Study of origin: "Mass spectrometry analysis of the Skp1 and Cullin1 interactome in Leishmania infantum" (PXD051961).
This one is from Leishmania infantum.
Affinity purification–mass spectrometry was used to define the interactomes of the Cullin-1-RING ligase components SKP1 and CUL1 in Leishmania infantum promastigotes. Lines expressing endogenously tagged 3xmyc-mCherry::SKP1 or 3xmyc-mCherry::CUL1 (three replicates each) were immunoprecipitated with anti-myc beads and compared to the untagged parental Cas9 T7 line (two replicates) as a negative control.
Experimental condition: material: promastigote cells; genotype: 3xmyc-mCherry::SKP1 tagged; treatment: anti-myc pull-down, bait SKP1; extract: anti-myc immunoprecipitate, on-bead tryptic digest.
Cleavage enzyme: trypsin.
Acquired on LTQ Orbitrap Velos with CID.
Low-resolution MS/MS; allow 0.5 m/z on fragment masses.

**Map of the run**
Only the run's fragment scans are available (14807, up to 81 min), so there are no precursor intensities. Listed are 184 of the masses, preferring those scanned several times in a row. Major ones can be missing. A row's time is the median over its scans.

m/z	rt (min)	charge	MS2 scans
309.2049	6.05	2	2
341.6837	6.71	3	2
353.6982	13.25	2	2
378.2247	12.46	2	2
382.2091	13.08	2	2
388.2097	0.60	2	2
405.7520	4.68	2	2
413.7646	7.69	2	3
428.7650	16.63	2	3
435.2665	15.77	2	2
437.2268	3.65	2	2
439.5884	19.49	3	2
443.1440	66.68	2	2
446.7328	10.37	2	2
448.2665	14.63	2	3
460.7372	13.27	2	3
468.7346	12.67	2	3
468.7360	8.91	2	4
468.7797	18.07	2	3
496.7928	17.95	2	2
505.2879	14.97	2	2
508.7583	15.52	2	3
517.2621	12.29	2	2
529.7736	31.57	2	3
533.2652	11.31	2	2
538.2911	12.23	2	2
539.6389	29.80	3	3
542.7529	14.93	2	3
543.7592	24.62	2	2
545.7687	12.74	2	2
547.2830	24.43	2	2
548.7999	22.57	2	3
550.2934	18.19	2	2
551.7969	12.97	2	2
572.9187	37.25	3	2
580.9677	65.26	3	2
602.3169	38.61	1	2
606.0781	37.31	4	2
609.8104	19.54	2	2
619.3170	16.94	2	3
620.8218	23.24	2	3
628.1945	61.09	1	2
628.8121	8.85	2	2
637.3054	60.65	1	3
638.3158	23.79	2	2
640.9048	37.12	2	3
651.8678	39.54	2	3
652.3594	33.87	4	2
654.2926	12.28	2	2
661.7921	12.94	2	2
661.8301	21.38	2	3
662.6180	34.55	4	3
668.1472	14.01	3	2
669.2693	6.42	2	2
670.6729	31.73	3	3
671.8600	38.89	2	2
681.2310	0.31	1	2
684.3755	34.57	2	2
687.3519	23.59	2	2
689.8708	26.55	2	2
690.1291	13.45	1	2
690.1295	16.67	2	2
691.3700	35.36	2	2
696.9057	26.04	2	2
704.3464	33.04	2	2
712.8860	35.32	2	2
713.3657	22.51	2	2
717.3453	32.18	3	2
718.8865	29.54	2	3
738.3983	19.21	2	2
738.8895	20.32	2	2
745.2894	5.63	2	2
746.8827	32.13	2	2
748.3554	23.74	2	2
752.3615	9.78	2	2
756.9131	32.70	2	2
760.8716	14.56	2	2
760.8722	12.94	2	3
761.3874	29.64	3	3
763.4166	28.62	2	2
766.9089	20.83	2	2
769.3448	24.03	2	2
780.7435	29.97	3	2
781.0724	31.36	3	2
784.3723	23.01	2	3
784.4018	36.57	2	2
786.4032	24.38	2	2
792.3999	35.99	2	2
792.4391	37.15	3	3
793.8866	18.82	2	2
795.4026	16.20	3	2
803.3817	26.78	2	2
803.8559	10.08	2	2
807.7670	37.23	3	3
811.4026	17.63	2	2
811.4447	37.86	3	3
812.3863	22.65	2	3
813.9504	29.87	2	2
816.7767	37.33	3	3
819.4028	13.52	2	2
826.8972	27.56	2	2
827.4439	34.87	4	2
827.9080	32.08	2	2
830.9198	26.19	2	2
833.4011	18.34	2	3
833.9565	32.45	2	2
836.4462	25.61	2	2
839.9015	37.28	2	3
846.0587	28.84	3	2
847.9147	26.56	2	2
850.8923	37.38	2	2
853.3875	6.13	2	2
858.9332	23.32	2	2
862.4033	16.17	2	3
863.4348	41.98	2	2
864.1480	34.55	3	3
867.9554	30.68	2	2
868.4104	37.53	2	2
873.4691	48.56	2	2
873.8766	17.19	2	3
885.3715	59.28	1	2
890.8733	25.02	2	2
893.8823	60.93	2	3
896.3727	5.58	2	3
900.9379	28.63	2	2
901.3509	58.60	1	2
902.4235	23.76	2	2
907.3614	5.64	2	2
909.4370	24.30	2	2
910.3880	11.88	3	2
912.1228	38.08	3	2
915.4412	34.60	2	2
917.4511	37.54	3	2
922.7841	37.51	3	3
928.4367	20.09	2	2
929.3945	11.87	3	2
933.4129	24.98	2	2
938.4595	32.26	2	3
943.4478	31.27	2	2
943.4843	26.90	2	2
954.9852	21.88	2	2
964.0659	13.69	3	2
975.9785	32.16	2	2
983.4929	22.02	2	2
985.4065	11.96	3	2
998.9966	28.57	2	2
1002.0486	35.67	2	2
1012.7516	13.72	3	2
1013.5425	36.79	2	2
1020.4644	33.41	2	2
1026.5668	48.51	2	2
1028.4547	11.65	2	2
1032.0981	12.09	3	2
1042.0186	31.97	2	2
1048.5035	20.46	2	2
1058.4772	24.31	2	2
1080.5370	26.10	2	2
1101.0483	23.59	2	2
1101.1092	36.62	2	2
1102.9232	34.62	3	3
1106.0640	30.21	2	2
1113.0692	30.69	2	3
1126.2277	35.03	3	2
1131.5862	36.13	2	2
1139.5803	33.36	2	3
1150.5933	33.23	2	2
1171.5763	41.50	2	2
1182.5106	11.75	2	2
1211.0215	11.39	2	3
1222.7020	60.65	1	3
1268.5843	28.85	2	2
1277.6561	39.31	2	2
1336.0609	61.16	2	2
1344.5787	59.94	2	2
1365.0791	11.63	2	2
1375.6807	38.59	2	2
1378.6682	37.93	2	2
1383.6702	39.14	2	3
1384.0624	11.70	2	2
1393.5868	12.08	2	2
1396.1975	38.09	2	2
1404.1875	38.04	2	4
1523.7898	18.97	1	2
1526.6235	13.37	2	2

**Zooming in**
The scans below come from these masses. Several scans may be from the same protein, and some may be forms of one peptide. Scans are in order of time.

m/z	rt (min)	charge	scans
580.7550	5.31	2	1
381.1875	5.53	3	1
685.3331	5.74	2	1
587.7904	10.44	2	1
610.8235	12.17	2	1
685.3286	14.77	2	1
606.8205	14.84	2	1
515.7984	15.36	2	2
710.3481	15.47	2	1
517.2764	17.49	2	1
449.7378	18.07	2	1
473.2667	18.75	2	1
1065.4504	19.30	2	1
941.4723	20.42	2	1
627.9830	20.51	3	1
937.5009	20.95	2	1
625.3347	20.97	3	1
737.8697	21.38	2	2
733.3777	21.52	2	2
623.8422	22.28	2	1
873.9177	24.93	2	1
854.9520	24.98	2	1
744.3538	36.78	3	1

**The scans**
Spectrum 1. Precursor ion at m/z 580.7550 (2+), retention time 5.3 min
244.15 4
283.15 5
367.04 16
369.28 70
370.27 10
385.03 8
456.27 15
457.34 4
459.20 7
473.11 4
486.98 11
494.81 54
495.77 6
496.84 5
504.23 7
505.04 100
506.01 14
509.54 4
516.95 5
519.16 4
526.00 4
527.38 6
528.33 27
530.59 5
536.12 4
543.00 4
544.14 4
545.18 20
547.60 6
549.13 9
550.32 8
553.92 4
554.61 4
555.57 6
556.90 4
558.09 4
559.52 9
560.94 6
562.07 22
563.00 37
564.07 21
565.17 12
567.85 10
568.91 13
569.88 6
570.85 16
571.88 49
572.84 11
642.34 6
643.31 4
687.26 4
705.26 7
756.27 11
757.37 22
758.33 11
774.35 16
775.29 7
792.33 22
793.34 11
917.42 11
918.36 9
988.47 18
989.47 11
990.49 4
Peptide candidates:
1) TAAC(cam)DDASPPR - 99%
Peak identities:
244.15 4 b3+
283.15 5 ?
367.04 16 ?
369.28 70 y3+
370.27 10 y3+ 13C
385.03 8 ?
456.27 15 y4+
457.34 4 y4+ 13C
459.20 7 y8++
473.11 4 ?
486.98 11 ?
494.81 54 y9++
495.77 6 ?
496.84 5 ?
504.23 7 ?
505.04 100 ?
506.01 14 ?
509.54 4 ?
516.95 5 ?
519.16 4 b5+
526.00 4 ?
527.38 6 y5+
528.33 27 ?
530.59 5 ?
536.12 4 ?
543.00 4 ?
544.14 4 ?
545.18 20 ?
547.60 6 ?
549.13 9 ?
550.32 8 ?
553.92 4 ?
554.61 4 ?
555.57 6 ?
556.90 4 ?
558.09 4 ?
559.52 9 ?
560.94 6 ?
562.07 22 ?
563.00 37 ?
564.07 21 ?
565.17 12 ?
567.85 10 ?
568.91 13 ?
569.88 6 ?
570.85 16 ?
571.88 49 p-H2O++
572.84 11 ?
642.34 6 y6+
643.31 4 ?
687.26 4 b7-H2O+
705.26 7 b7+
756.27 11 ?
757.37 22 y7+
758.33 11 y7+ 13C
774.35 16 b8-H2O+
775.29 7 b8-H2O+ 13C
792.33 22 b8+
793.34 11 b8+ 13C
917.42 11 y8+
918.36 9 ?
988.47 18 y9+
989.47 11 y9+ 13C
990.49 4 ?

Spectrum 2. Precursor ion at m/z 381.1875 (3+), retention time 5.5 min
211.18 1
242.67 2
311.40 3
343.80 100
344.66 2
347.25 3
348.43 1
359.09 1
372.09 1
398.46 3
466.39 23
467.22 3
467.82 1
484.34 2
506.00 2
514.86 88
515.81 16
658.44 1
Peptide candidates:
1) IPC(cam)SSIHGDR - 90%
Peak identities:
211.18 1 ?
242.67 2 y4++
311.40 3 y8+++
343.80 100 y9+++
344.66 2 ?
347.25 3 y3+
348.43 1 ?
359.09 1 ?
372.09 1 ?
398.46 3 b7++
466.39 23 y8++ or y4-H2O+
467.22 3 ?
467.82 1 ?
484.34 2 ?
506.00 2 y9-H2O++
514.86 88 y9++
515.81 16 ?
658.44 1 b6+

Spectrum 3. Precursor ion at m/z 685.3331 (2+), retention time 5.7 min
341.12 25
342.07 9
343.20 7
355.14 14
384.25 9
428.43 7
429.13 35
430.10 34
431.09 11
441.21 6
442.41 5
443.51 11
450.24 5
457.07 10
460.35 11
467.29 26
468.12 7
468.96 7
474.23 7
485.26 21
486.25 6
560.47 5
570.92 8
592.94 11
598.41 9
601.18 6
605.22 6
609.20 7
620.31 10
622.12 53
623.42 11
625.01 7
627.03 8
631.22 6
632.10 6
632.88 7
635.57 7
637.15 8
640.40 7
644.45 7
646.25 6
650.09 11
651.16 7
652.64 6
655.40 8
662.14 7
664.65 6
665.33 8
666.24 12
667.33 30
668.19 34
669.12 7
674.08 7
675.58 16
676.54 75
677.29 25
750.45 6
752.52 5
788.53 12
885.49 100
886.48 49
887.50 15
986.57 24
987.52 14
Peptide candidates:
1) PASQTPPAC(cam)PTSR - 99%
Peak identities:
341.12 25 ?
342.07 9 ?
343.20 7 ?
355.14 14 ?
384.25 9 b4+
428.43 7 ?
429.13 35 ?
430.10 34 ?
431.09 11 ?
441.21 6 ?
442.41 5 ?
443.51 11 y8++
450.24 5 ?
457.07 10 ?
460.35 11 y4+
467.29 26 b5-H2O+
468.12 7 b5-H2O+ 13C
468.96 7 ?
474.23 7 ?
485.26 21 b5+
486.25 6 b5+ 13C
560.47 5 ?
570.92 8 ?
592.94 11 ?
598.41 9 ?
601.18 6 ?
605.22 6 ?
609.20 7 ?
620.31 10 y5+
622.12 53 ?
623.42 11 ?
625.01 7 ?
627.03 8 ?
631.22 6 ?
632.10 6 ?
632.88 7 ?
635.57 7 ?
637.15 8 ?
640.40 7 ?
644.45 7 ?
646.25 6 ?
650.09 11 ?
651.16 7 ?
652.64 6 ?
655.40 8 ?
662.14 7 ?
664.65 6 ?
665.33 8 ?
666.24 12 ?
667.33 30 ?
668.19 34 ?
669.12 7 ?
674.08 7 ?
675.58 16 ?
676.54 75 p-H2O++
677.29 25 ?
750.45 6 b8+
752.52 5 ?
788.53 12 y7+
885.49 100 y8+
886.48 49 y8+ 13C
887.50 15 ?
986.57 24 y9+
987.52 14 y9+ 13C

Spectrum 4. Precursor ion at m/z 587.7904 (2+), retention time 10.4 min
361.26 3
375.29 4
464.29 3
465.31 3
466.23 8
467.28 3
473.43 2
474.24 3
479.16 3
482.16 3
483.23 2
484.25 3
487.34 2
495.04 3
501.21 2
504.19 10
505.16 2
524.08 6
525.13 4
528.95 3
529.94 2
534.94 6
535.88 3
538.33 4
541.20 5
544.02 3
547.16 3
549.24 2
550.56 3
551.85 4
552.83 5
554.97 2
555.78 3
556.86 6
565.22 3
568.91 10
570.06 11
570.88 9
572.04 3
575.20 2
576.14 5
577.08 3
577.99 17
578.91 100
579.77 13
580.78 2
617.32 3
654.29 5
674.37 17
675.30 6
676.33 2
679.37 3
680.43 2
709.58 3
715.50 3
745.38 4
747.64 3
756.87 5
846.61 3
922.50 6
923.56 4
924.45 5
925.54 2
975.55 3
Peptide candidates:
1) QAETAGIEAER - 99%
Peak identities:
361.26 3 ?
375.29 4 y3+
464.29 3 ?
465.31 3 ?
466.23 8 ?
467.28 3 ?
473.43 2 ?
474.24 3 ?
479.16 3 ?
482.16 3 ?
483.23 2 ?
484.25 3 b5-NH3+
487.34 2 ?
495.04 3 ?
501.21 2 b5+
504.19 10 y4+
505.16 2 y4+ 13C
524.08 6 ?
525.13 4 ?
528.95 3 ?
529.94 2 ?
534.94 6 ?
535.88 3 ?
538.33 4 ?
541.20 5 b6-NH3+
544.02 3 ?
547.16 3 ?
549.24 2 ?
550.56 3 ?
551.85 4 ?
552.83 5 ?
554.97 2 ?
555.78 3 ?
556.86 6 ?
565.22 3 ?
568.91 10 ?
570.06 11 ?
570.88 9 ?
572.04 3 ?
575.20 2 ?
576.14 5 ?
577.08 3 ?
577.99 17 ?
578.91 100 p-H2O++
579.77 13 ?
580.78 2 ?
617.32 3 y5+
654.29 5 b7-NH3+
674.37 17 y6+
675.30 6 y6+ 13C
676.33 2 ?
679.37 3 ?
680.43 2 ?
709.58 3 ?
715.50 3 ?
745.38 4 y7+
747.64 3 ?
756.87 5 ?
846.61 3 ?
922.50 6 ?
923.56 4 ?
924.45 5 ?
925.54 2 ?
975.55 3 y9+

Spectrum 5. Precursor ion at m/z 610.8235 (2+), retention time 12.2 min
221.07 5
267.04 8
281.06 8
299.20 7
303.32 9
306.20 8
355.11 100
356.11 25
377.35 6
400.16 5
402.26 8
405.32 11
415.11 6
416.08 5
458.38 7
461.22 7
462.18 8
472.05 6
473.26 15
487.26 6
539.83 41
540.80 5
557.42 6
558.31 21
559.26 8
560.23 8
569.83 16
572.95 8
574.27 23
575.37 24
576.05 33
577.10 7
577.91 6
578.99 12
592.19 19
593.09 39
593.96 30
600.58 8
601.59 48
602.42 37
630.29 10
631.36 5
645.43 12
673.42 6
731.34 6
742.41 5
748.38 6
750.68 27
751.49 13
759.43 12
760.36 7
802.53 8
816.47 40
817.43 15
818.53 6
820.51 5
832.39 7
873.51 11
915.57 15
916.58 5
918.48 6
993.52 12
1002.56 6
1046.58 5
Peptide candidates:
1) AAYVGNATAVQR - 99%
Peak identities:
221.07 5 ?
267.04 8 ?
281.06 8 ?
299.20 7 ?
303.32 9 y2+
306.20 8 b3+
355.11 100 ?
356.11 25 ?
377.35 6 a4+
400.16 5 ?
402.26 8 y3+
405.32 11 b4+
415.11 6 ?
416.08 5 ?
458.38 7 y9++
461.22 7 ?
462.18 8 b5+
472.05 6 ?
473.26 15 y4+
487.26 6 ?
539.83 41 y10++
540.80 5 ?
557.42 6 y5-NH3+
558.31 21 b6-H2O+
559.26 8 ?
560.23 8 ?
569.83 16 ?
572.95 8 ?
574.27 23 y5+
575.37 24 y11++
576.05 33 ?
577.10 7 ?
577.91 6 ?
578.99 12 ?
592.19 19 ?
593.09 39 ?
593.96 30 ?
600.58 8 ?
601.59 48 p-H2O++
602.42 37 ?
630.29 10 b7-NH3+
631.36 5 b7-NH3+ 13C
645.43 12 y6+
673.42 6 ?
731.34 6 b8-NH3+
742.41 5 y7-NH3+
748.38 6 b8+
750.68 27 ?
751.49 13 ?
759.43 12 y7+
760.36 7 y7+ 13C
802.53 8 b9-NH3+
816.47 40 y8+
817.43 15 y8+ 13C
818.53 6 ?
820.51 5 ?
832.39 7 ?
873.51 11 ?
915.57 15 y9+
916.58 5 y9+ 13C
918.48 6 b10+
993.52 12 ?
1002.56 6 ?
1046.58 5 b11+

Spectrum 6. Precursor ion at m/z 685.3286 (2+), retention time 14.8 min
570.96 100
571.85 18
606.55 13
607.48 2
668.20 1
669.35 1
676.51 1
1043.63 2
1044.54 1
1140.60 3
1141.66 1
Peptide candidates:
1) SAAPPPEWTGSGGR - 60%
Peak identities:
570.96 100 y11++
571.85 18 ?
606.55 13 y12++
607.48 2 ?
668.20 1 ?
669.35 1 ?
676.51 1 ?
1043.63 2 y10+
1044.54 1 y10+ 13C
1140.60 3 y11+
1141.66 1 y11+ 13C

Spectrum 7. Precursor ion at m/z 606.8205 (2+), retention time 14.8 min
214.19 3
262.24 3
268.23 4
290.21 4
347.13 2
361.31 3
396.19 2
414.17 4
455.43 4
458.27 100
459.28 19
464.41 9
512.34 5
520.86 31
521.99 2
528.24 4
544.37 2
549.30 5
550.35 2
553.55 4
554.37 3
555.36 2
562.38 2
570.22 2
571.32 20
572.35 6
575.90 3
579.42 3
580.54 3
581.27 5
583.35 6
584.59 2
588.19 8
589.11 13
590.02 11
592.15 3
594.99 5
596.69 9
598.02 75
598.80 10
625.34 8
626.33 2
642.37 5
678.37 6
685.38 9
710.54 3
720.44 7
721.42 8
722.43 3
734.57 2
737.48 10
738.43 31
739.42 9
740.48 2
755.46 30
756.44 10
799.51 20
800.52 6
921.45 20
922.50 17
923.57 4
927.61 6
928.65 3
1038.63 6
Peptide candidates:
1) ATLQNNLPGER - 99%
Peak identities:
214.19 3 ?
262.24 3 ?
268.23 4 b3-H2O+
290.21 4 ?
347.13 2 ?
361.31 3 y3+
396.19 2 b4-H2O+
414.17 4 ?
455.43 4 ?
458.27 100 y4+
459.28 19 y4+ 13C
464.41 9 y8++
512.34 5 ?
520.86 31 y9++
521.99 2 ?
528.24 4 b5+
544.37 2 ?
549.30 5 ?
550.35 2 ?
553.55 4 ?
554.37 3 ?
555.36 2 ?
562.38 2 ?
570.22 2 ?
571.32 20 y5+
572.35 6 y5+ 13C
575.90 3 ?
579.42 3 ?
580.54 3 ?
581.27 5 ?
583.35 6 ?
584.59 2 ?
588.19 8 ?
589.11 13 ?
590.02 11 ?
592.15 3 ?
594.99 5 ?
596.69 9 ?
598.02 75 p-H2O++
598.80 10 ?
625.34 8 b6-NH3+
626.33 2 b6-NH3+ 13C
642.37 5 b6+
678.37 6 ?
685.38 9 y6+
710.54 3 ?
720.44 7 ?
721.42 8 ?
722.43 3 ?
734.57 2 ?
737.48 10 b7-H2O+
738.43 31 b7-NH3+
739.42 9 b7-NH3+ 13C
740.48 2 ?
755.46 30 b7+
756.44 10 b7+ 13C
799.51 20 y7+
800.52 6 y7+ 13C
921.45 20 ?
922.50 17 ?
923.57 4 ?
927.61 6 y8+
928.65 3 y8+ 13C
1038.63 6 b10+

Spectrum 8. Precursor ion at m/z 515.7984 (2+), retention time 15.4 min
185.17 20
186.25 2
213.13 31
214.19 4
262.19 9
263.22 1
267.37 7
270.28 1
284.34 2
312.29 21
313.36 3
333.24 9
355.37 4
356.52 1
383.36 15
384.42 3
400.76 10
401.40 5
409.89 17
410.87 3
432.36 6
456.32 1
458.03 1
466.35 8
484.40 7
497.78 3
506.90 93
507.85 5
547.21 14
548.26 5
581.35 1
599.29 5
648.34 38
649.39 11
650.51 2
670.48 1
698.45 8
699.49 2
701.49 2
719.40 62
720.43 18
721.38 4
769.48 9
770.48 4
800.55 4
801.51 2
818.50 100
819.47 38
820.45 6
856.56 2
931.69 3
Peptide candidates:
1) VLVATDVASR - 99%
Peak identities:
185.17 20 a2+
186.25 2 ?
213.13 31 b2+
214.19 4 ?
262.19 9 y2+
263.22 1 ?
267.37 7 ?
270.28 1 ?
284.34 2 a3+
312.29 21 b3+
313.36 3 ?
333.24 9 y3+
355.37 4 a4+
356.52 1 ?
383.36 15 b4+
384.42 3 b4+ 13C
400.76 10 y8-H2O++
401.40 5 ?
409.89 17 y8++
410.87 3 ?
432.36 6 y4+
456.32 1 ?
458.03 1 ?
466.35 8 b5-H2O+ or y9++
484.40 7 b5+
497.78 3 ?
506.90 93 p-H2O++
507.85 5 ?
547.21 14 y5+
548.26 5 y5+ 13C
581.35 1 b6-H2O+
599.29 5 b6+
648.34 38 y6+
649.39 11 y6+ 13C
650.51 2 ?
670.48 1 ?
698.45 8 b7+
699.49 2 b7+ 13C
701.49 2 y7-H2O+
719.40 62 y7+
720.43 18 y7+ 13C
721.38 4 ?
769.48 9 b8+
770.48 4 b8+ 13C
800.55 4 y8-H2O+
801.51 2 ?
818.50 100 y8+
819.47 38 y8+ 13C
820.45 6 ?
856.56 2 b9+
931.69 3 y9+

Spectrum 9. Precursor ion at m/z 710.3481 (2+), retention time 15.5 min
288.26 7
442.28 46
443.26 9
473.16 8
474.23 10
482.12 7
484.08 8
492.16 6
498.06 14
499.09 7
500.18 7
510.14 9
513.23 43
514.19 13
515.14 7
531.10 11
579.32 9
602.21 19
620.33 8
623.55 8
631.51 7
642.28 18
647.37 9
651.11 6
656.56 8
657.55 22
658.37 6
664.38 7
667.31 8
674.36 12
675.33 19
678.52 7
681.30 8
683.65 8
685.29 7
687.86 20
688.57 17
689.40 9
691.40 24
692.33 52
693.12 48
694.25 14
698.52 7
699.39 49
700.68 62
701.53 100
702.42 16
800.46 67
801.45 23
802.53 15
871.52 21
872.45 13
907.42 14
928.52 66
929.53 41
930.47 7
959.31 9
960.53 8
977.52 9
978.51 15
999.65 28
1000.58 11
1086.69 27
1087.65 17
Peptide candidates:
1) FN(deam)ASAGATGEAPVAR - 95%
Peak identities:
288.26 7 ?
442.28 46 y4+
443.26 9 y4+ 13C
473.16 8 ?
474.23 10 b5-H2O+
482.12 7 ?
484.08 8 ?
492.16 6 b5+
498.06 14 ?
499.09 7 ?
500.18 7 ?
510.14 9 ?
513.23 43 y5+
514.19 13 y5+ 13C
515.14 7 ?
531.10 11 ?
579.32 9 y13++
602.21 19 b7-H2O+
620.33 8 b7+
623.55 8 ?
631.51 7 ?
642.28 18 y6+
647.37 9 ?
651.11 6 ?
656.56 8 ?
657.55 22 ?
658.37 6 ?
664.38 7 ?
667.31 8 ?
674.36 12 ?
675.33 19 ?
678.52 7 ?
681.30 8 ?
683.65 8 ?
685.29 7 ?
687.86 20 ?
688.57 17 ?
689.40 9 ?
691.40 24 ?
692.33 52 ?
693.12 48 ?
694.25 14 ?
698.52 7 ?
699.39 49 y7+
700.68 62 ?
701.53 100 p-H2O++
702.42 16 ?
800.46 67 y8+
801.45 23 y8+ 13C
802.53 15 ?
871.52 21 y9+
872.45 13 y9+ 13C
907.42 14 b10+
928.52 66 y10+
929.53 41 y10+ 13C
930.47 7 ?
959.31 9 ?
960.53 8 ?
977.52 9 ?
978.51 15 b11+
999.65 28 y11+
1000.58 11 y11+ 13C
1086.69 27 y12+
1087.65 17 y12+ 13C

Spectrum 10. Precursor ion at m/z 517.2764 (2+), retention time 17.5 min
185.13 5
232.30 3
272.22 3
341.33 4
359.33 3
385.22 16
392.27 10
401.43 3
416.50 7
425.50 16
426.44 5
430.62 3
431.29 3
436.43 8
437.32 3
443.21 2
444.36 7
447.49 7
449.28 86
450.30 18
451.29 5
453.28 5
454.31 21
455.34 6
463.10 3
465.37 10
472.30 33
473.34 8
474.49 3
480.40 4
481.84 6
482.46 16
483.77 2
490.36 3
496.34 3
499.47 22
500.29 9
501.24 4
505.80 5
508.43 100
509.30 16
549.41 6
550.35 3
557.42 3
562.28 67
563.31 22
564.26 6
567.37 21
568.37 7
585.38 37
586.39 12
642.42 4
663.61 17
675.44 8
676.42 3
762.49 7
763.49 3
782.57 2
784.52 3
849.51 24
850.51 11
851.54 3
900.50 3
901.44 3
Peptide candidates:
1) LASSILGC(cam)GR - 99%
Peak identities:
185.13 5 b2+
232.30 3 y2+
272.22 3 b3+
341.33 4 b4-H2O+
359.33 3 b4+
385.22 16 ?
392.27 10 y3+
401.43 3 ?
416.50 7 ?
425.50 16 y8++
426.44 5 ?
430.62 3 ?
431.29 3 y4-H2O+
436.43 8 ?
437.32 3 ?
443.21 2 ?
444.36 7 a5+
447.49 7 ?
449.28 86 y4+
450.30 18 y4+ 13C
451.29 5 ?
453.28 5 ?
454.31 21 b5-H2O+
455.34 6 b5-H2O+ 13C
463.10 3 ?
465.37 10 ?
472.30 33 b5+
473.34 8 b5+ 13C
474.49 3 ?
480.40 4 ?
481.84 6 ?
482.46 16 ?
483.77 2 ?
490.36 3 ?
496.34 3 ?
499.47 22 ?
500.29 9 ?
501.24 4 ?
505.80 5 ?
508.43 100 p-H2O++
509.30 16 ?
549.41 6 ?
550.35 3 ?
557.42 3 a6+
562.28 67 y5+
563.31 22 y5+ 13C
564.26 6 ?
567.37 21 b6-H2O+
568.37 7 b6-H2O+ 13C
585.38 37 b6+
586.39 12 b6+ 13C
642.42 4 b7+
663.61 17 ?
675.44 8 y6+
676.42 3 y6+ 13C
762.49 7 y7+
763.49 3 y7+ 13C
782.57 2 ?
784.52 3 b8-H2O+
849.51 24 y8+
850.51 11 y8+ 13C
851.54 3 ?
900.50 3 ?
901.44 3 ?

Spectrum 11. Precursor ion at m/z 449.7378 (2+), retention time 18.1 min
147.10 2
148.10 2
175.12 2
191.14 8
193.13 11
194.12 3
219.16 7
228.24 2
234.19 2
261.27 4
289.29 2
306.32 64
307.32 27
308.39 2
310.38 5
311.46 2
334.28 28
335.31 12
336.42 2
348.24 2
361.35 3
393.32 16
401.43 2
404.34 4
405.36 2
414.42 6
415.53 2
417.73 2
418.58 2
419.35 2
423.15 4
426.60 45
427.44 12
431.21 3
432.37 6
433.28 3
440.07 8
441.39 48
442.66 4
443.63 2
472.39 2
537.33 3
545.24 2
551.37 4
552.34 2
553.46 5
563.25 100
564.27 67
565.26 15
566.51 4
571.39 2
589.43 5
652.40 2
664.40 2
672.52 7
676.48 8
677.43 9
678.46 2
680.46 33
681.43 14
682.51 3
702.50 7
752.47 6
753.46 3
Peptide candidates:
1) AFEQLYK - 90%
Peak identities:
147.10 2 ?
148.10 2 ?
175.12 2 ?
191.14 8 a2+
193.13 11 ?
194.12 3 ?
219.16 7 b2+
228.24 2 ?
234.19 2 ?
261.27 4 ?
289.29 2 ?
306.32 64 ?
307.32 27 ?
308.39 2 ?
310.38 5 y2+
311.46 2 ?
334.28 28 ?
335.31 12 ?
336.42 2 ?
348.24 2 b3+
361.35 3 ?
393.32 16 ?
401.43 2 ?
404.34 4 ?
405.36 2 ?
414.42 6 ?
415.53 2 ?
417.73 2 ?
418.58 2 ?
419.35 2 ?
423.15 4 ?
426.60 45 ?
427.44 12 ?
431.21 3 ?
432.37 6 ?
433.28 3 ?
440.07 8 ?
441.39 48 ?
442.66 4 ?
443.63 2 ?
472.39 2 ?
537.33 3 ?
545.24 2 ?
551.37 4 y4+
552.34 2 y4+ 13C
553.46 5 ?
563.25 100 ?
564.27 67 ?
565.26 15 ?
566.51 4 ?
571.39 2 ?
589.43 5 b5+
652.40 2 ?
664.40 2 ?
672.52 7 ?
676.48 8 ?
677.43 9 ?
678.46 2 ?
680.46 33 y5+
681.43 14 y5+ 13C
682.51 3 ?
702.50 7 ?
752.47 6 b6+
753.46 3 b6+ 13C

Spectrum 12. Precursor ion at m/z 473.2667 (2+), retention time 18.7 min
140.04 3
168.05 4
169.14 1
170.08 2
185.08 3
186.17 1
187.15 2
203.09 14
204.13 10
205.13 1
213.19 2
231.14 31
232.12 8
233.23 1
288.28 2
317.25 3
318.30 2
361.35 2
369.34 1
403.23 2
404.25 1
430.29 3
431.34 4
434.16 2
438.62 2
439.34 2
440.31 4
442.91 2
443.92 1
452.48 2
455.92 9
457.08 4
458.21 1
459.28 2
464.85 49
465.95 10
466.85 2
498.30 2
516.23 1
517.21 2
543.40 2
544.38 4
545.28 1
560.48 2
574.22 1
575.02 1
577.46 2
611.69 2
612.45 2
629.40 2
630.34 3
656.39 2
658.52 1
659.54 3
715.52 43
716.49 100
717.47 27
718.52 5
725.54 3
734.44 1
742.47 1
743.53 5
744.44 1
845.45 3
Peptide candidates:
1) TEGDILLGK - 99%
Peak identities:
140.04 3 ?
168.05 4 ?
169.14 1 ?
170.08 2 ?
185.08 3 ?
186.17 1 ?
187.15 2 ?
203.09 14 a2+
204.13 10 y2+
205.13 1 ?
213.19 2 ?
231.14 31 b2+
232.12 8 ?
233.23 1 ?
288.28 2 ?
317.25 3 y3+
318.30 2 ?
361.35 2 ?
369.34 1 ?
403.23 2 b4+
404.25 1 ?
430.29 3 y4+
431.34 4 ?
434.16 2 ?
438.62 2 ?
439.34 2 ?
440.31 4 ?
442.91 2 ?
443.92 1 ?
452.48 2 ?
455.92 9 ?
457.08 4 ?
458.21 1 ?
459.28 2 ?
464.85 49 ?
465.95 10 ?
466.85 2 ?
498.30 2 ?
516.23 1 ?
517.21 2 ?
543.40 2 y5+
544.38 4 ?
545.28 1 ?
560.48 2 ?
574.22 1 ?
575.02 1 ?
577.46 2 ?
611.69 2 ?
612.45 2 ?
629.40 2 ?
630.34 3 ?
656.39 2 ?
658.52 1 ?
659.54 3 ?
715.52 43 y7+
716.49 100 ?
717.47 27 ?
718.52 5 ?
725.54 3 ?
734.44 1 ?
742.47 1 ?
743.53 5 ?
744.44 1 ?
845.45 3 ?

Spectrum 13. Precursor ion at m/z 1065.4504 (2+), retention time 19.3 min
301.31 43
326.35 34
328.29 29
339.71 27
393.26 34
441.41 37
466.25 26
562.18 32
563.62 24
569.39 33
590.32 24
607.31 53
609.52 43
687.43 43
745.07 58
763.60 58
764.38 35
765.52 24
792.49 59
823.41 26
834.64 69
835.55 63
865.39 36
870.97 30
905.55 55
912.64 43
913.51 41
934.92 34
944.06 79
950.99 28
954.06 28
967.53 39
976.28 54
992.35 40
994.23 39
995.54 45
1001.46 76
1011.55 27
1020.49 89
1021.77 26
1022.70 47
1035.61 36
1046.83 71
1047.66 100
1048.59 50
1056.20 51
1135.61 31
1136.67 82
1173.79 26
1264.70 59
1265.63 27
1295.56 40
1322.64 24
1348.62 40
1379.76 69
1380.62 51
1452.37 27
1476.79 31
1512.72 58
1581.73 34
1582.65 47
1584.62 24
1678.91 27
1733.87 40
Peptide candidates:
1) FSALESDDETEAAYQC(cam)HR picked at isotope +1 - 75%
2) FSALESDDETEAAYQ(deam)C(cam)HR - 10%
The extra dalton could be deamidation or an isotope peak.
Peak identities, assuming the first:
301.31 43 ?
326.35 34 ?
328.29 29 ?
339.71 27 ?
393.26 34 ?
441.41 37 ?
466.25 26 ?
562.18 32 ?
563.62 24 ?
569.39 33 ?
590.32 24 ?
607.31 53 ?
609.52 43 ?
687.43 43 ?
745.07 58 ?
763.60 58 y5+
764.38 35 ?
765.52 24 ?
792.49 59 ?
823.41 26 ?
834.64 69 y6+
835.55 63 ?
865.39 36 b8+
870.97 30 ?
905.55 55 y7+
912.64 43 y15++
913.51 41 ?
934.92 34 ?
944.06 79 ?
950.99 28 ?
954.06 28 ?
967.53 39 ?
976.28 54 ?
992.35 40 ?
994.23 39 ?
995.54 45 ?
1001.46 76 ?
1011.55 27 ?
1020.49 89 ?
1021.77 26 ?
1022.70 47 ?
1035.61 36 ?
1046.83 71 ?
1047.66 100 ?
1048.59 50 ?
1056.20 51 p-H2O++
1135.61 31 y9+
1136.67 82 ?
1173.79 26 ?
1264.70 59 y10+
1265.63 27 y10+ 13C
1295.56 40 b12+
1322.64 24 ?
1348.62 40 ?
1379.76 69 y11+
1380.62 51 y11+ 13C
1452.37 27 ?
1476.79 31 ?
1512.72 58 ?
1581.73 34 y13+
1582.65 47 ?
1584.62 24 ?
1678.91 27 ?
1733.87 40 ?

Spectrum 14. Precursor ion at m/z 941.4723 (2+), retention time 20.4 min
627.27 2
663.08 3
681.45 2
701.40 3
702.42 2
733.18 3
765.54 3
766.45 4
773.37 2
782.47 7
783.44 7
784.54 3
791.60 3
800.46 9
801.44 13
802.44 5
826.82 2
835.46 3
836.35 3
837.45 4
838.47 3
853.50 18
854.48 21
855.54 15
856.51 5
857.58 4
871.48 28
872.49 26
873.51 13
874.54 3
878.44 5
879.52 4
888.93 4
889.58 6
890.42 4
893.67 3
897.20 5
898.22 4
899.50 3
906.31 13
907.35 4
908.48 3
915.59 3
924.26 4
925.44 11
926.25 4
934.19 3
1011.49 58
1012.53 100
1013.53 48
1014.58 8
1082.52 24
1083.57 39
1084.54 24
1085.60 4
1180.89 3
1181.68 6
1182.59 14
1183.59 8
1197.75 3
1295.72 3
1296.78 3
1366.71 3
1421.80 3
Peptide candidates:
1) TEASQALVAPPANAVGDDR - 60%
Peak identities:
627.27 2 ?
663.08 3 ?
681.45 2 ?
701.40 3 b7+
702.42 2 ?
733.18 3 ?
765.54 3 ?
766.45 4 ?
773.37 2 ?
782.47 7 b8-H2O+
783.44 7 ?
784.54 3 ?
791.60 3 ?
800.46 9 b8+
801.44 13 ?
802.44 5 ?
826.82 2 ?
835.46 3 ?
836.35 3 ?
837.45 4 ?
838.47 3 ?
853.50 18 b9-H2O+
854.48 21 b9-NH3+
855.54 15 ?
856.51 5 ?
857.58 4 ?
871.48 28 b9+
872.49 26 ?
873.51 13 ?
874.54 3 ?
878.44 5 ?
879.52 4 ?
888.93 4 ?
889.58 6 ?
890.42 4 ?
893.67 3 ?
897.20 5 ?
898.22 4 ?
899.50 3 ?
906.31 13 ?
907.35 4 ?
908.48 3 ?
915.59 3 ?
924.26 4 ?
925.44 11 ?
926.25 4 ?
934.19 3 ?
1011.49 58 y10+
1012.53 100 ?
1013.53 48 ?
1014.58 8 ?
1082.52 24 y11+
1083.57 39 ?
1084.54 24 ?
1085.60 4 ?
1180.89 3 ?
1181.68 6 y12+
1182.59 14 ?
1183.59 8 ?
1197.75 3 ?
1295.72 3 ?
1296.78 3 ?
1366.71 3 ?
1421.80 3 ?

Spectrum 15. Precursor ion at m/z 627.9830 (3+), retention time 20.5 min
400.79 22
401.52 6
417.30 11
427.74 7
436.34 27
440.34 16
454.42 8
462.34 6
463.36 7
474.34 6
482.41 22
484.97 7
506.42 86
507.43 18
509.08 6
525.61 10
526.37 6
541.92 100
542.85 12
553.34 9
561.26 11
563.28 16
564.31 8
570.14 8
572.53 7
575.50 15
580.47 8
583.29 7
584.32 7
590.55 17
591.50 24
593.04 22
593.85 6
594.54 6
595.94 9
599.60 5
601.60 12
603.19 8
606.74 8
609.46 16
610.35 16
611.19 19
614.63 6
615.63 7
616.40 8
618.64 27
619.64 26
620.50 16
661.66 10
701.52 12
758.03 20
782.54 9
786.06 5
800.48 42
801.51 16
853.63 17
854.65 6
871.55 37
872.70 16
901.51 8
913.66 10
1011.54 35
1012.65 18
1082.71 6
Peptide candidates:
1) TEASQALVAPPANAVGDDR - 90%
Peak identities:
400.79 22 ?
401.52 6 ?
417.30 11 ?
427.74 7 ?
436.34 27 b9++
440.34 16 ?
454.42 8 ?
462.34 6 y4+
463.36 7 ?
474.34 6 ?
482.41 22 ?
484.97 7 b10++
506.42 86 y10++
507.43 18 ?
509.08 6 ?
525.61 10 ?
526.37 6 ?
541.92 100 y11++
542.85 12 ?
553.34 9 ?
561.26 11 y5+
563.28 16 ?
564.31 8 ?
570.14 8 ?
572.53 7 ?
575.50 15 ?
580.47 8 ?
583.29 7 ?
584.32 7 ?
590.55 17 ?
591.50 24 y12++
593.04 22 ?
593.85 6 ?
594.54 6 ?
595.94 9 ?
599.60 5 ?
601.60 12 ?
603.19 8 ?
606.74 8 ?
609.46 16 ?
610.35 16 ?
611.19 19 ?
614.63 6 ?
615.63 7 ?
616.40 8 ?
618.64 27 ?
619.64 26 ?
620.50 16 ?
661.66 10 b14++
701.52 12 b7+
758.03 20 ?
782.54 9 ?
786.06 5 ?
800.48 42 b8+
801.51 16 b8+ 13C
853.63 17 ?
854.65 6 ?
871.55 37 b9+
872.70 16 b9+ 13C
901.51 8 ?
913.66 10 ?
1011.54 35 y10+
1012.65 18 y10+ 13C
1082.71 6 y11+

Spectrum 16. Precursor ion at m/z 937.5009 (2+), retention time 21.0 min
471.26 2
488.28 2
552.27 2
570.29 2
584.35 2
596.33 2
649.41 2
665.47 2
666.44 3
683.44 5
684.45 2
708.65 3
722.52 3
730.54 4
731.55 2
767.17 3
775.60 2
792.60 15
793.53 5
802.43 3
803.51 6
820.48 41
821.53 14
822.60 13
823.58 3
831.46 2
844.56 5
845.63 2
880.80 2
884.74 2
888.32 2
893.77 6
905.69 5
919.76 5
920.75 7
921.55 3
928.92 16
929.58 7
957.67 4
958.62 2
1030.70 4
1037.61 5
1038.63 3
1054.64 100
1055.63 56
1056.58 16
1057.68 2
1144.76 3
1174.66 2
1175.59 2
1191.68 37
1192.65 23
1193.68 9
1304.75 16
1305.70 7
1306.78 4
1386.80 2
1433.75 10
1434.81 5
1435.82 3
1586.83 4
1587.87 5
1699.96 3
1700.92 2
Peptide candidates:
1) VNQVELHPLNNQAELR - 99%
Peak identities:
471.26 2 y4-NH3+
488.28 2 y4+
552.27 2 b5-H2O+
570.29 2 b5+
584.35 2 ?
596.33 2 y10++
649.41 2 ?
665.47 2 b6-H2O+
666.44 3 b6-NH3+
683.44 5 b6+
684.45 2 b6+ 13C
708.65 3 ?
722.52 3 ?
730.54 4 y6+
731.55 2 y6+ 13C
767.17 3 y13++
775.60 2 ?
792.60 15 a7+
793.53 5 ?
802.43 3 b7-H2O+
803.51 6 b7-NH3+
820.48 41 b7+
821.53 14 b7+ 13C
822.60 13 ?
823.58 3 ?
831.46 2 ?
844.56 5 y7+
845.63 2 y7+ 13C
880.80 2 ?
884.74 2 ?
888.32 2 ?
893.77 6 ?
905.69 5 ?
919.76 5 ?
920.75 7 ?
921.55 3 ?
928.92 16 ?
929.58 7 ?
957.67 4 y8+
958.62 2 y8+ 13C
1030.70 4 b9+
1037.61 5 y9-NH3+
1038.63 3 y9-NH3+ 13C
1054.64 100 y9+
1055.63 56 y9+ 13C
1056.58 16 ?
1057.68 2 ?
1144.76 3 b10+
1174.66 2 y10-NH3+
1175.59 2 y10-NH3+ 13C
1191.68 37 y10+
1192.65 23 y10+ 13C
1193.68 9 ?
1304.75 16 y11+
1305.70 7 y11+ 13C
1306.78 4 ?
1386.80 2 b12+
1433.75 10 y12+
1434.81 5 y12+ 13C
1435.82 3 ?
1586.83 4 b14+
1587.87 5 b14+ 13C
1699.96 3 b15+
1700.92 2 b15+ 13C

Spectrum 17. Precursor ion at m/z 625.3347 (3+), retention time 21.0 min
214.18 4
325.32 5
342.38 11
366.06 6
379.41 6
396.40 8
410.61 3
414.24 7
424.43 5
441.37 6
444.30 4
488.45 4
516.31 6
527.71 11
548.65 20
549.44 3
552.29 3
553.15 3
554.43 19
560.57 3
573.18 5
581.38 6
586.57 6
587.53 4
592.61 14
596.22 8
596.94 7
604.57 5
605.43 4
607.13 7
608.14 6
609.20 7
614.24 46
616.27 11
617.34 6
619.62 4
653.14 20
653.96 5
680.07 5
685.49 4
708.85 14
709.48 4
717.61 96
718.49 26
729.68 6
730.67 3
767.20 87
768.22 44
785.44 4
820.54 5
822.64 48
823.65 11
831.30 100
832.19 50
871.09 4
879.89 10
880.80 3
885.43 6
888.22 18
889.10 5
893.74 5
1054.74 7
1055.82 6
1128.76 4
The same neutral mass as scan 16, in a different charge state and at about the same time. Shared peaks include scan 16's b7+, y4+, y9+, y10++ and y13++.
Peptide candidates:
1) VNQVELHPLNNQAELR - 99%
Peak identities:
214.18 4 b2+
325.32 5 b3-NH3+
342.38 11 b3+
366.06 6 ?
379.41 6 ?
396.40 8 ?
410.61 3 ?
414.24 7 ?
424.43 5 b4-NH3+
441.37 6 b4+
444.30 4 ?
488.45 4 y4+
516.31 6 ?
527.71 11 y9++
548.65 20 y14-H2O+++
549.44 3 ?
552.29 3 ?
553.15 3 ?
554.43 19 y14+++
560.57 3 ?
573.18 5 b10++
581.38 6 ?
586.57 6 ?
587.53 4 ?
592.61 14 y15+++
596.22 8 y10++
596.94 7 ?
604.57 5 ?
605.43 4 ?
607.13 7 ?
608.14 6 ?
609.20 7 ?
614.24 46 ?
616.27 11 y5+
617.34 6 ?
619.62 4 ?
653.14 20 y11++
653.96 5 ?
680.07 5 ?
685.49 4 ?
708.85 14 y12-H2O++ or y12-NH3++
709.48 4 ?
717.61 96 y12++
718.49 26 ?
729.68 6 b13++
730.67 3 ?
767.20 87 y13++
768.22 44 ?
785.44 4 ?
820.54 5 b7+
822.64 48 ?
823.65 11 ?
831.30 100 y14++
832.19 50 ?
871.09 4 ?
879.89 10 ?
880.80 3 ?
885.43 6 ?
888.22 18 y15++
889.10 5 ?
893.74 5 ?
1054.74 7 y9+
1055.82 6 y9+ 13C
1128.76 4 ?

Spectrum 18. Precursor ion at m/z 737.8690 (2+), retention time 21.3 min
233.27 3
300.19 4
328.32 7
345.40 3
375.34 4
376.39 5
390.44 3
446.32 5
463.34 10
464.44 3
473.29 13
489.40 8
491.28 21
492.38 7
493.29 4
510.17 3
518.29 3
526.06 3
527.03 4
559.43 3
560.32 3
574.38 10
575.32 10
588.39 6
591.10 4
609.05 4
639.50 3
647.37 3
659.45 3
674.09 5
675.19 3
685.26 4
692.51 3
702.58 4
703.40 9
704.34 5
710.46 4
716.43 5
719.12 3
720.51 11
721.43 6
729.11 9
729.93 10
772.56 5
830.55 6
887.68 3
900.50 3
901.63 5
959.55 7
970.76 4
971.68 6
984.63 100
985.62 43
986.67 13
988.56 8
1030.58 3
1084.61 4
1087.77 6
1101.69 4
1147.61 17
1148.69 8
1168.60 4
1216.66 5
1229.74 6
Peptide candidates:
1) AGAGAYPAIQDDGLR - 99%
Peak identities:
233.27 3 ?
300.19 4 a5+
328.32 7 ?
345.40 3 y3+
375.34 4 ?
376.39 5 ?
390.44 3 ?
446.32 5 ?
463.34 10 a6+
464.44 3 ?
473.29 13 b6-H2O+
489.40 8 ?
491.28 21 b6+
492.38 7 b6+ 13C
493.29 4 ?
510.17 3 ?
518.29 3 ?
526.06 3 ?
527.03 4 ?
559.43 3 ?
560.32 3 ?
574.38 10 y10++
575.32 10 y5+
588.39 6 b7+
591.10 4 ?
609.05 4 ?
639.50 3 ?
647.37 3 ?
659.45 3 b8+
674.09 5 ?
675.19 3 ?
685.26 4 ?
692.51 3 ?
702.58 4 ?
703.40 9 y6+
704.34 5 y6+ 13C
710.46 4 ?
716.43 5 ?
719.12 3 ?
720.51 11 ?
721.43 6 ?
729.11 9 p-H2O++
729.93 10 ?
772.56 5 b9+
830.55 6 ?
887.68 3 ?
900.50 3 b10+
901.63 5 ?
959.55 7 ?
970.76 4 ?
971.68 6 ?
984.63 100 y9+
985.62 43 y9+ 13C
986.67 13 ?
988.56 8 ?
1030.58 3 ?
1084.61 4 ?
1087.77 6 ?
1101.69 4 ?
1147.61 17 y10+
1148.69 8 y10+ 13C
1168.60 4 ?
1216.66 5 ?
1229.74 6 ?

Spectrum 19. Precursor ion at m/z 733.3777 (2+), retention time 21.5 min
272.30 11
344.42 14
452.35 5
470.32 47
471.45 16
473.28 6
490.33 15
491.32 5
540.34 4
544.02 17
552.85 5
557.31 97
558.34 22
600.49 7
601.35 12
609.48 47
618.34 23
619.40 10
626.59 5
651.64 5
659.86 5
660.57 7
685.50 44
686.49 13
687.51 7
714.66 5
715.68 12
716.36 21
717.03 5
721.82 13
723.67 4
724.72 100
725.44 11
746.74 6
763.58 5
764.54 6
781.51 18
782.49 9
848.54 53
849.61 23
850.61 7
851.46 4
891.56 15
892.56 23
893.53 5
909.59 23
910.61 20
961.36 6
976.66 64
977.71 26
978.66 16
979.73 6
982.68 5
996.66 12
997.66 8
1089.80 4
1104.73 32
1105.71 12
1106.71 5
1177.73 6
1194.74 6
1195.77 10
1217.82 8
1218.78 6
Peptide candidates:
1) FTLQQYQSPTPR - 99%
Peak identities:
272.30 11 y2+
344.42 14 b3-H2O+
452.35 5 y4-H2O+
470.32 47 y4+
471.45 16 y4+ 13C
473.28 6 b4-NH3+
490.33 15 b4+
491.32 5 b4+ 13C
540.34 4 y5-NH3+
544.02 17 y9-H2O++
552.85 5 y9++
557.31 97 y5+
558.34 22 y5+ 13C
600.49 7 ?
601.35 12 b5-NH3+
609.48 47 y10++
618.34 23 b5+
619.40 10 b5+ 13C
626.59 5 ?
651.64 5 ?
659.86 5 y11++
660.57 7 ?
685.50 44 y6+
686.49 13 y6+ 13C
687.51 7 ?
714.66 5 ?
715.68 12 ?
716.36 21 ?
717.03 5 ?
721.82 13 ?
723.67 4 ?
724.72 100 p-H2O++
725.44 11 ?
746.74 6 ?
763.58 5 b6-H2O+
764.54 6 b6-NH3+
781.51 18 b6+
782.49 9 b6+ 13C
848.54 53 y7+
849.61 23 y7+ 13C
850.61 7 ?
851.46 4 ?
891.56 15 b7-H2O+
892.56 23 b7-NH3+
893.53 5 b7-NH3+ 13C
909.59 23 b7+
910.61 20 ?
961.36 6 ?
976.66 64 y8+
977.71 26 y8+ 13C
978.66 16 ?
979.73 6 ?
982.68 5 ?
996.66 12 b8+
997.66 8 b8+ 13C
1089.80 4 ?
1104.73 32 y9+
1105.71 12 y9+ 13C
1106.71 5 ?
1177.73 6 b10-NH3+
1194.74 6 b10+
1195.77 10 ?
1217.82 8 y10+
1218.78 6 y10+ 13C

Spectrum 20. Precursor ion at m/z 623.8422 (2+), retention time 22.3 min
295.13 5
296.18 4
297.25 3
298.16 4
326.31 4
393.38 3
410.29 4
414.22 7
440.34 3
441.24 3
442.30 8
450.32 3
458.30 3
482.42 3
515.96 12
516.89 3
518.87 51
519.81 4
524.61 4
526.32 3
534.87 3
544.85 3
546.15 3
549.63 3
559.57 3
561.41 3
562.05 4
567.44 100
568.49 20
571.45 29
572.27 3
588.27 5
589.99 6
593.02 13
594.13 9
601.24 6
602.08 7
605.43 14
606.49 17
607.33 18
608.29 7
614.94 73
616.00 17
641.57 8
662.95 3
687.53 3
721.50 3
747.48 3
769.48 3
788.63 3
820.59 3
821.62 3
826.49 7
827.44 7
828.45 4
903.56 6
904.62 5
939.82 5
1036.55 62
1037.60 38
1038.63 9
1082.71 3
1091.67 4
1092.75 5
Peptide candidates:
1) LPPIGQDVTVAH - 99%
Peak identities:
295.13 5 ?
296.18 4 ?
297.25 3 ?
298.16 4 ?
326.31 4 y3+
393.38 3 a4+
410.29 4 ?
414.22 7 ?
440.34 3 ?
441.24 3 ?
442.30 8 ?
450.32 3 a5+
458.30 3 ?
482.42 3 ?
515.96 12 ?
516.89 3 ?
518.87 51 y10++
519.81 4 ?
524.61 4 ?
526.32 3 y5+
534.87 3 ?
544.85 3 ?
546.15 3 ?
549.63 3 ?
559.57 3 ?
561.41 3 ?
562.05 4 ?
567.44 100 y11++
568.49 20 ?
571.45 29 ?
572.27 3 ?
588.27 5 ?
589.99 6 ?
593.02 13 ?
594.13 9 ?
601.24 6 ?
602.08 7 ?
605.43 14 ?
606.49 17 b6+
607.33 18 ?
608.29 7 ?
614.94 73 p-H2O++
616.00 17 ?
641.57 8 ?
662.95 3 ?
687.53 3 ?
721.50 3 b7+
747.48 3 ?
769.48 3 y7+
788.63 3 ?
820.59 3 b8+
821.62 3 ?
826.49 7 y8+
827.44 7 ?
828.45 4 ?
903.56 6 b9-H2O+
904.62 5 ?
939.82 5 ?
1036.55 62 y10+
1037.60 38 y10+ 13C
1038.63 9 ?
1082.71 3 ?
1091.67 4 b11+
1092.75 5 ?

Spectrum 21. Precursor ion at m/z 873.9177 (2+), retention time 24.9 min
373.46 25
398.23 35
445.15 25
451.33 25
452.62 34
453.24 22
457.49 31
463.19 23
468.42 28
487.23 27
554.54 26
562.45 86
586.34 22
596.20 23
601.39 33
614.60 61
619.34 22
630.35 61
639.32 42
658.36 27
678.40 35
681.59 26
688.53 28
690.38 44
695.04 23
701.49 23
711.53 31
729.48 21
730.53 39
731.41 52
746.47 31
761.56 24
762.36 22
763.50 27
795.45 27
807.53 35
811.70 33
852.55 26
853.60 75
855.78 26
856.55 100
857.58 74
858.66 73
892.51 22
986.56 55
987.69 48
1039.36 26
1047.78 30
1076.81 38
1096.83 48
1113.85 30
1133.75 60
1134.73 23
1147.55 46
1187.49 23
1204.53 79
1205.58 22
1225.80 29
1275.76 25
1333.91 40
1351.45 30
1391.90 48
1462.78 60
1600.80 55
Peptide candidates:
1) GDIEGAAFGEAEGGEPIK - 90%
Peak identities:
373.46 25 ?
398.23 35 ?
445.15 25 ?
451.33 25 ?
452.62 34 ?
453.24 22 ?
457.49 31 ?
463.19 23 ?
468.42 28 y4-H2O+
487.23 27 ?
554.54 26 ?
562.45 86 ?
586.34 22 a7+
596.20 23 b7-H2O+
601.39 33 ?
614.60 61 b7+
619.34 22 ?
630.35 61 ?
639.32 42 ?
658.36 27 ?
678.40 35 ?
681.59 26 ?
688.53 28 ?
690.38 44 ?
695.04 23 ?
701.49 23 ?
711.53 31 ?
729.48 21 y7+
730.53 39 ?
731.41 52 y15++
746.47 31 ?
761.56 24 b8+
762.36 22 ?
763.50 27 ?
795.45 27 ?
807.53 35 ?
811.70 33 ?
852.55 26 ?
853.60 75 ?
855.78 26 ?
856.55 100 ?
857.58 74 ?
858.66 73 ?
892.51 22 ?
986.56 55 y10+
987.69 48 ?
1039.36 26 ?
1047.78 30 ?
1076.81 38 ?
1096.83 48 ?
1113.85 30 ?
1133.75 60 y11+
1134.73 23 y11+ 13C
1147.55 46 b12+
1187.49 23 ?
1204.53 79 y12+ or b13+
1205.58 22 ?
1225.80 29 ?
1275.76 25 y13+
1333.91 40 ?
1351.45 30 ?
1391.90 48 ?
1462.78 60 ?
1600.80 55 b17+

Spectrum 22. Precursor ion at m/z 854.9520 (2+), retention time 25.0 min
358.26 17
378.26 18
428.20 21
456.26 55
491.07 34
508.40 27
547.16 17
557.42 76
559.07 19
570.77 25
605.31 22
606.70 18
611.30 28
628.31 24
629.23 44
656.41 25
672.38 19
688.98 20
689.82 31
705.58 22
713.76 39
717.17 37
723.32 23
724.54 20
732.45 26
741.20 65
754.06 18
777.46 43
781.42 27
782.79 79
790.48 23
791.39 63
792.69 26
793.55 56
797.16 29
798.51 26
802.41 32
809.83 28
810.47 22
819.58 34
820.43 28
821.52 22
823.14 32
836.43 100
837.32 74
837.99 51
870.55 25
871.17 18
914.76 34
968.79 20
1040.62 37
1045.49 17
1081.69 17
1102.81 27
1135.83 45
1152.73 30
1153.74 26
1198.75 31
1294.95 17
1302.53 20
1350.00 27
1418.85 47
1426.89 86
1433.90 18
Peptide candidates:
1) AGTPVAGDAVELAPADVR - 90%
Peak identities:
358.26 17 ?
378.26 18 ?
428.20 21 ?
456.26 55 ?
491.07 34 ?
508.40 27 ?
547.16 17 ?
557.42 76 y5+
559.07 19 ?
570.77 25 ?
605.31 22 ?
606.70 18 ?
611.30 28 y6-NH3+
628.31 24 y6+
629.23 44 ?
656.41 25 ?
672.38 19 ?
688.98 20 ?
689.82 31 ?
705.58 22 ?
713.76 39 ?
717.17 37 ?
723.32 23 ?
724.54 20 ?
732.45 26 ?
741.20 65 ?
754.06 18 ?
777.46 43 ?
781.42 27 ?
782.79 79 ?
790.48 23 ?
791.39 63 y16++
792.69 26 ?
793.55 56 ?
797.16 29 ?
798.51 26 ?
802.41 32 ?
809.83 28 ?
810.47 22 ?
819.58 34 y17++
820.43 28 ?
821.52 22 ?
823.14 32 ?
836.43 100 ?
837.32 74 ?
837.99 51 ?
870.55 25 y8+
871.17 18 ?
914.76 34 ?
968.79 20 ?
1040.62 37 y10+
1045.49 17 ?
1081.69 17 b12+
1102.81 27 ?
1135.83 45 ?
1152.73 30 b13+
1153.74 26 b13+ 13C
1198.75 31 ?
1294.95 17 ?
1302.53 20 ?
1350.00 27 ?
1418.85 47 ?
1426.89 86 ?
1433.90 18 ?

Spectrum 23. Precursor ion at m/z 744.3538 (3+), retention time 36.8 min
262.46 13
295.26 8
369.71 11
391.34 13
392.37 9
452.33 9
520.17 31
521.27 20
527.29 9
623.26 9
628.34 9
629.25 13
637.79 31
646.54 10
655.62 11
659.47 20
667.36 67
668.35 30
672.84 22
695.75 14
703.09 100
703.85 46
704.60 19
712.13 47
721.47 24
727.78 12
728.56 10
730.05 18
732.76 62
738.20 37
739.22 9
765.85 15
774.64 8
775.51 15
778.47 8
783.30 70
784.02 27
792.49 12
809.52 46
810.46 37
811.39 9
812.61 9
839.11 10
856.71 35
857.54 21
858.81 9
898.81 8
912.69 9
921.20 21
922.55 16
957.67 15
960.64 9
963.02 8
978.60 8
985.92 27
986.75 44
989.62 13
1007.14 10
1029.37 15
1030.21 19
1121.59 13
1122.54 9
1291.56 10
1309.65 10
Peptide candidates:
1) LWNTEQGYESTLAAFEESR - 90%
Peak identities:
262.46 13 ?
295.26 8 ?
369.71 11 y6++
391.34 13 y3+
392.37 9 ?
452.33 9 ?
520.17 31 y4+
521.27 20 ?
527.29 9 ?
623.26 9 ?
628.34 9 ?
629.25 13 ?
637.79 31 ?
646.54 10 ?
655.62 11 b11++
659.47 20 ?
667.36 67 y5+
668.35 30 y5+ 13C
672.84 22 ?
695.75 14 ?
703.09 100 b12-H2O++
703.85 46 ?
704.60 19 ?
712.13 47 b12++
721.47 24 ?
727.78 12 ?
728.56 10 ?
730.05 18 ?
732.76 62 ?
738.20 37 y6+
739.22 9 y6+ 13C
765.85 15 ?
774.64 8 ?
775.51 15 ?
778.47 8 ?
783.30 70 b14++
784.02 27 ?
792.49 12 ?
809.52 46 y7+
810.46 37 ?
811.39 9 ?
812.61 9 ?
839.11 10 ?
856.71 35 b15++
857.54 21 ?
858.81 9 y15++
898.81 8 ?
912.69 9 ?
921.20 21 b16++
922.55 16 y8+
957.67 15 ?
960.64 9 ?
963.02 8 ?
978.60 8 ?
985.92 27 b17++
986.75 44 ?
989.62 13 ?
1007.14 10 ?
1029.37 15 b18++
1030.21 19 ?
1121.59 13 b9+
1122.54 9 b9+ 13C
1291.56 10 b11-H2O+
1309.65 10 b11+

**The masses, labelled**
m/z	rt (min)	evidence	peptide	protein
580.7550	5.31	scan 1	TAAC(cam)DDASPPR	Hypothetical_protein_-_conserved (A0A6L0WUC5)
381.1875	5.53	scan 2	IPC(cam)SSIHGDR	Probable eukaryotic initiation factor 4A (A0A6L0XLA9)
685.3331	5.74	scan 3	PASQTPPAC(cam)PTSR	Hypothetical_protein_-_conserved (A0A6L0WMY4)
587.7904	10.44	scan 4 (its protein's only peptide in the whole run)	QAETAGIEAER	Vacuolar_ATP_synthase_subunit_d_-_putative (A0A6L0XUU9) (rests on one peptide)
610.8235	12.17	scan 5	AAYVGNATAVQR	Ankyrin_repeats_(Many_copies)/Ankyrin_repeats_(3_ copies)/Ankyrin_repeat_-_putative (A0A6L0WLY3)
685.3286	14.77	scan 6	SAAPPPEWTGSGGR (uncertain)	F-box_domain/F-box-like/Kelch_motif /Galactose_oxidase_-_central_domain_containing_protein_-_putative (A0A6L0XEF5), if the peptide is right
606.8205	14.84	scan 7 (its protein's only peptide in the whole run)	ATLQNNLPGER	Glyceraldehyde-3-phosphate dehydrogenase (A0A6L0XK54) (rests on one peptide)
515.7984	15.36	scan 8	VLVATDVASR	Probable eukaryotic initiation factor 4A (A0A6L0XLA9)
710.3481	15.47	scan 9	FN(deam)ASAGATGEAPVAR	RNA-binding_-_protein_-_putative (A0A6L0XNP9)
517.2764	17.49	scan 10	LASSILGC(cam)GR	Ribosomal_protein_L19e_-_putative (A0A6L0WM87)
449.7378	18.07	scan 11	AFEQLYK	9,11-endoperoxide prostaglandin H2 reductase (A0A6L0XW33)
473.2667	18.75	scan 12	TEGDILLGK	cytochrome-b5 reductase (A4HZV5)
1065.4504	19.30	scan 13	FSALESDDETEAAYQC(cam)HR picked at isotope +1 (uncertain)	Hypothetical_protein_-_conserved (A0A6L0WMY4)
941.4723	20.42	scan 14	TEASQALVAPPANAVGDDR (uncertain)	Hypothetical_protein_-_conserved (A0A6L0WUC5), if the peptide is right
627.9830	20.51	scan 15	TEASQALVAPPANAVGDDR	Hypothetical_protein_-_conserved (A0A6L0WUC5)
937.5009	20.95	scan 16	VNQVELHPLNNQAELR	9,11-endoperoxide prostaglandin H2 reductase (A0A6L0XW33)
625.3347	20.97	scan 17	VNQVELHPLNNQAELR	9,11-endoperoxide prostaglandin H2 reductase (A0A6L0XW33)
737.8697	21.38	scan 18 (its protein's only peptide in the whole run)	AGAGAYPAIQDDGLR	Hypothetical_protein_-_conserved (A0A6L0XYQ8) (rests on one peptide)
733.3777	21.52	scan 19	FTLQQYQSPTPR	Hypothetical_protein_-_conserved (A0A6L0WMY4)
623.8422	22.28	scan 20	LPPIGQDVTVAH	F-box_domain/F-box-like/Kelch_motif /Galactose_oxidase_-_central_domain_containing_protein_-_putative (A0A6L0XEF5)
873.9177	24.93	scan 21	GDIEGAAFGEAEGGEPIK	Ribosome_assembly_protein_RRB1_-_putative (A0A6L0XQ77)
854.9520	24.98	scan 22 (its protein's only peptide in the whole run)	AGTPVAGDAVELAPADVR	Hypothetical_protein_-_conserved (A0A6L0XD12) (rests on one peptide)
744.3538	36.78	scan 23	LWNTEQGYESTLAAFEESR	9,11-endoperoxide prostaglandin H2 reductase (A0A6L0XW33)

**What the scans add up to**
- Scans 1 and 15: 2 peptides of Hypothetical_protein_-_conserved (LINF_150014400, A0A6L0WUC5). These scans cover residues 554-572 and 587-597 of its 1040 residues. Scan 14 may belong here too.
- Scans 2 and 8: 2 peptides of Probable eukaryotic initiation factor 4A (LINF_320009100, A0A6L0XLA9). These scans cover residues 412-421 and 440-449 of its 614 residues.
- Scans 3, 13 and 19: 3 peptides of Hypothetical_protein_-_conserved (LINF_080006200, A0A6L0WMY4). These scans cover residues 64-81, 146-157 and 181-193 of its 1150 residues.
- Scans 11, 16, 17 and 23: 3 peptides of 9,11-endoperoxide prostaglandin H2 reductase (LINF_310029700, A0A6L0XW33). These scans cover residues 80-98, 133-139 and 169-184 of its 284 residues.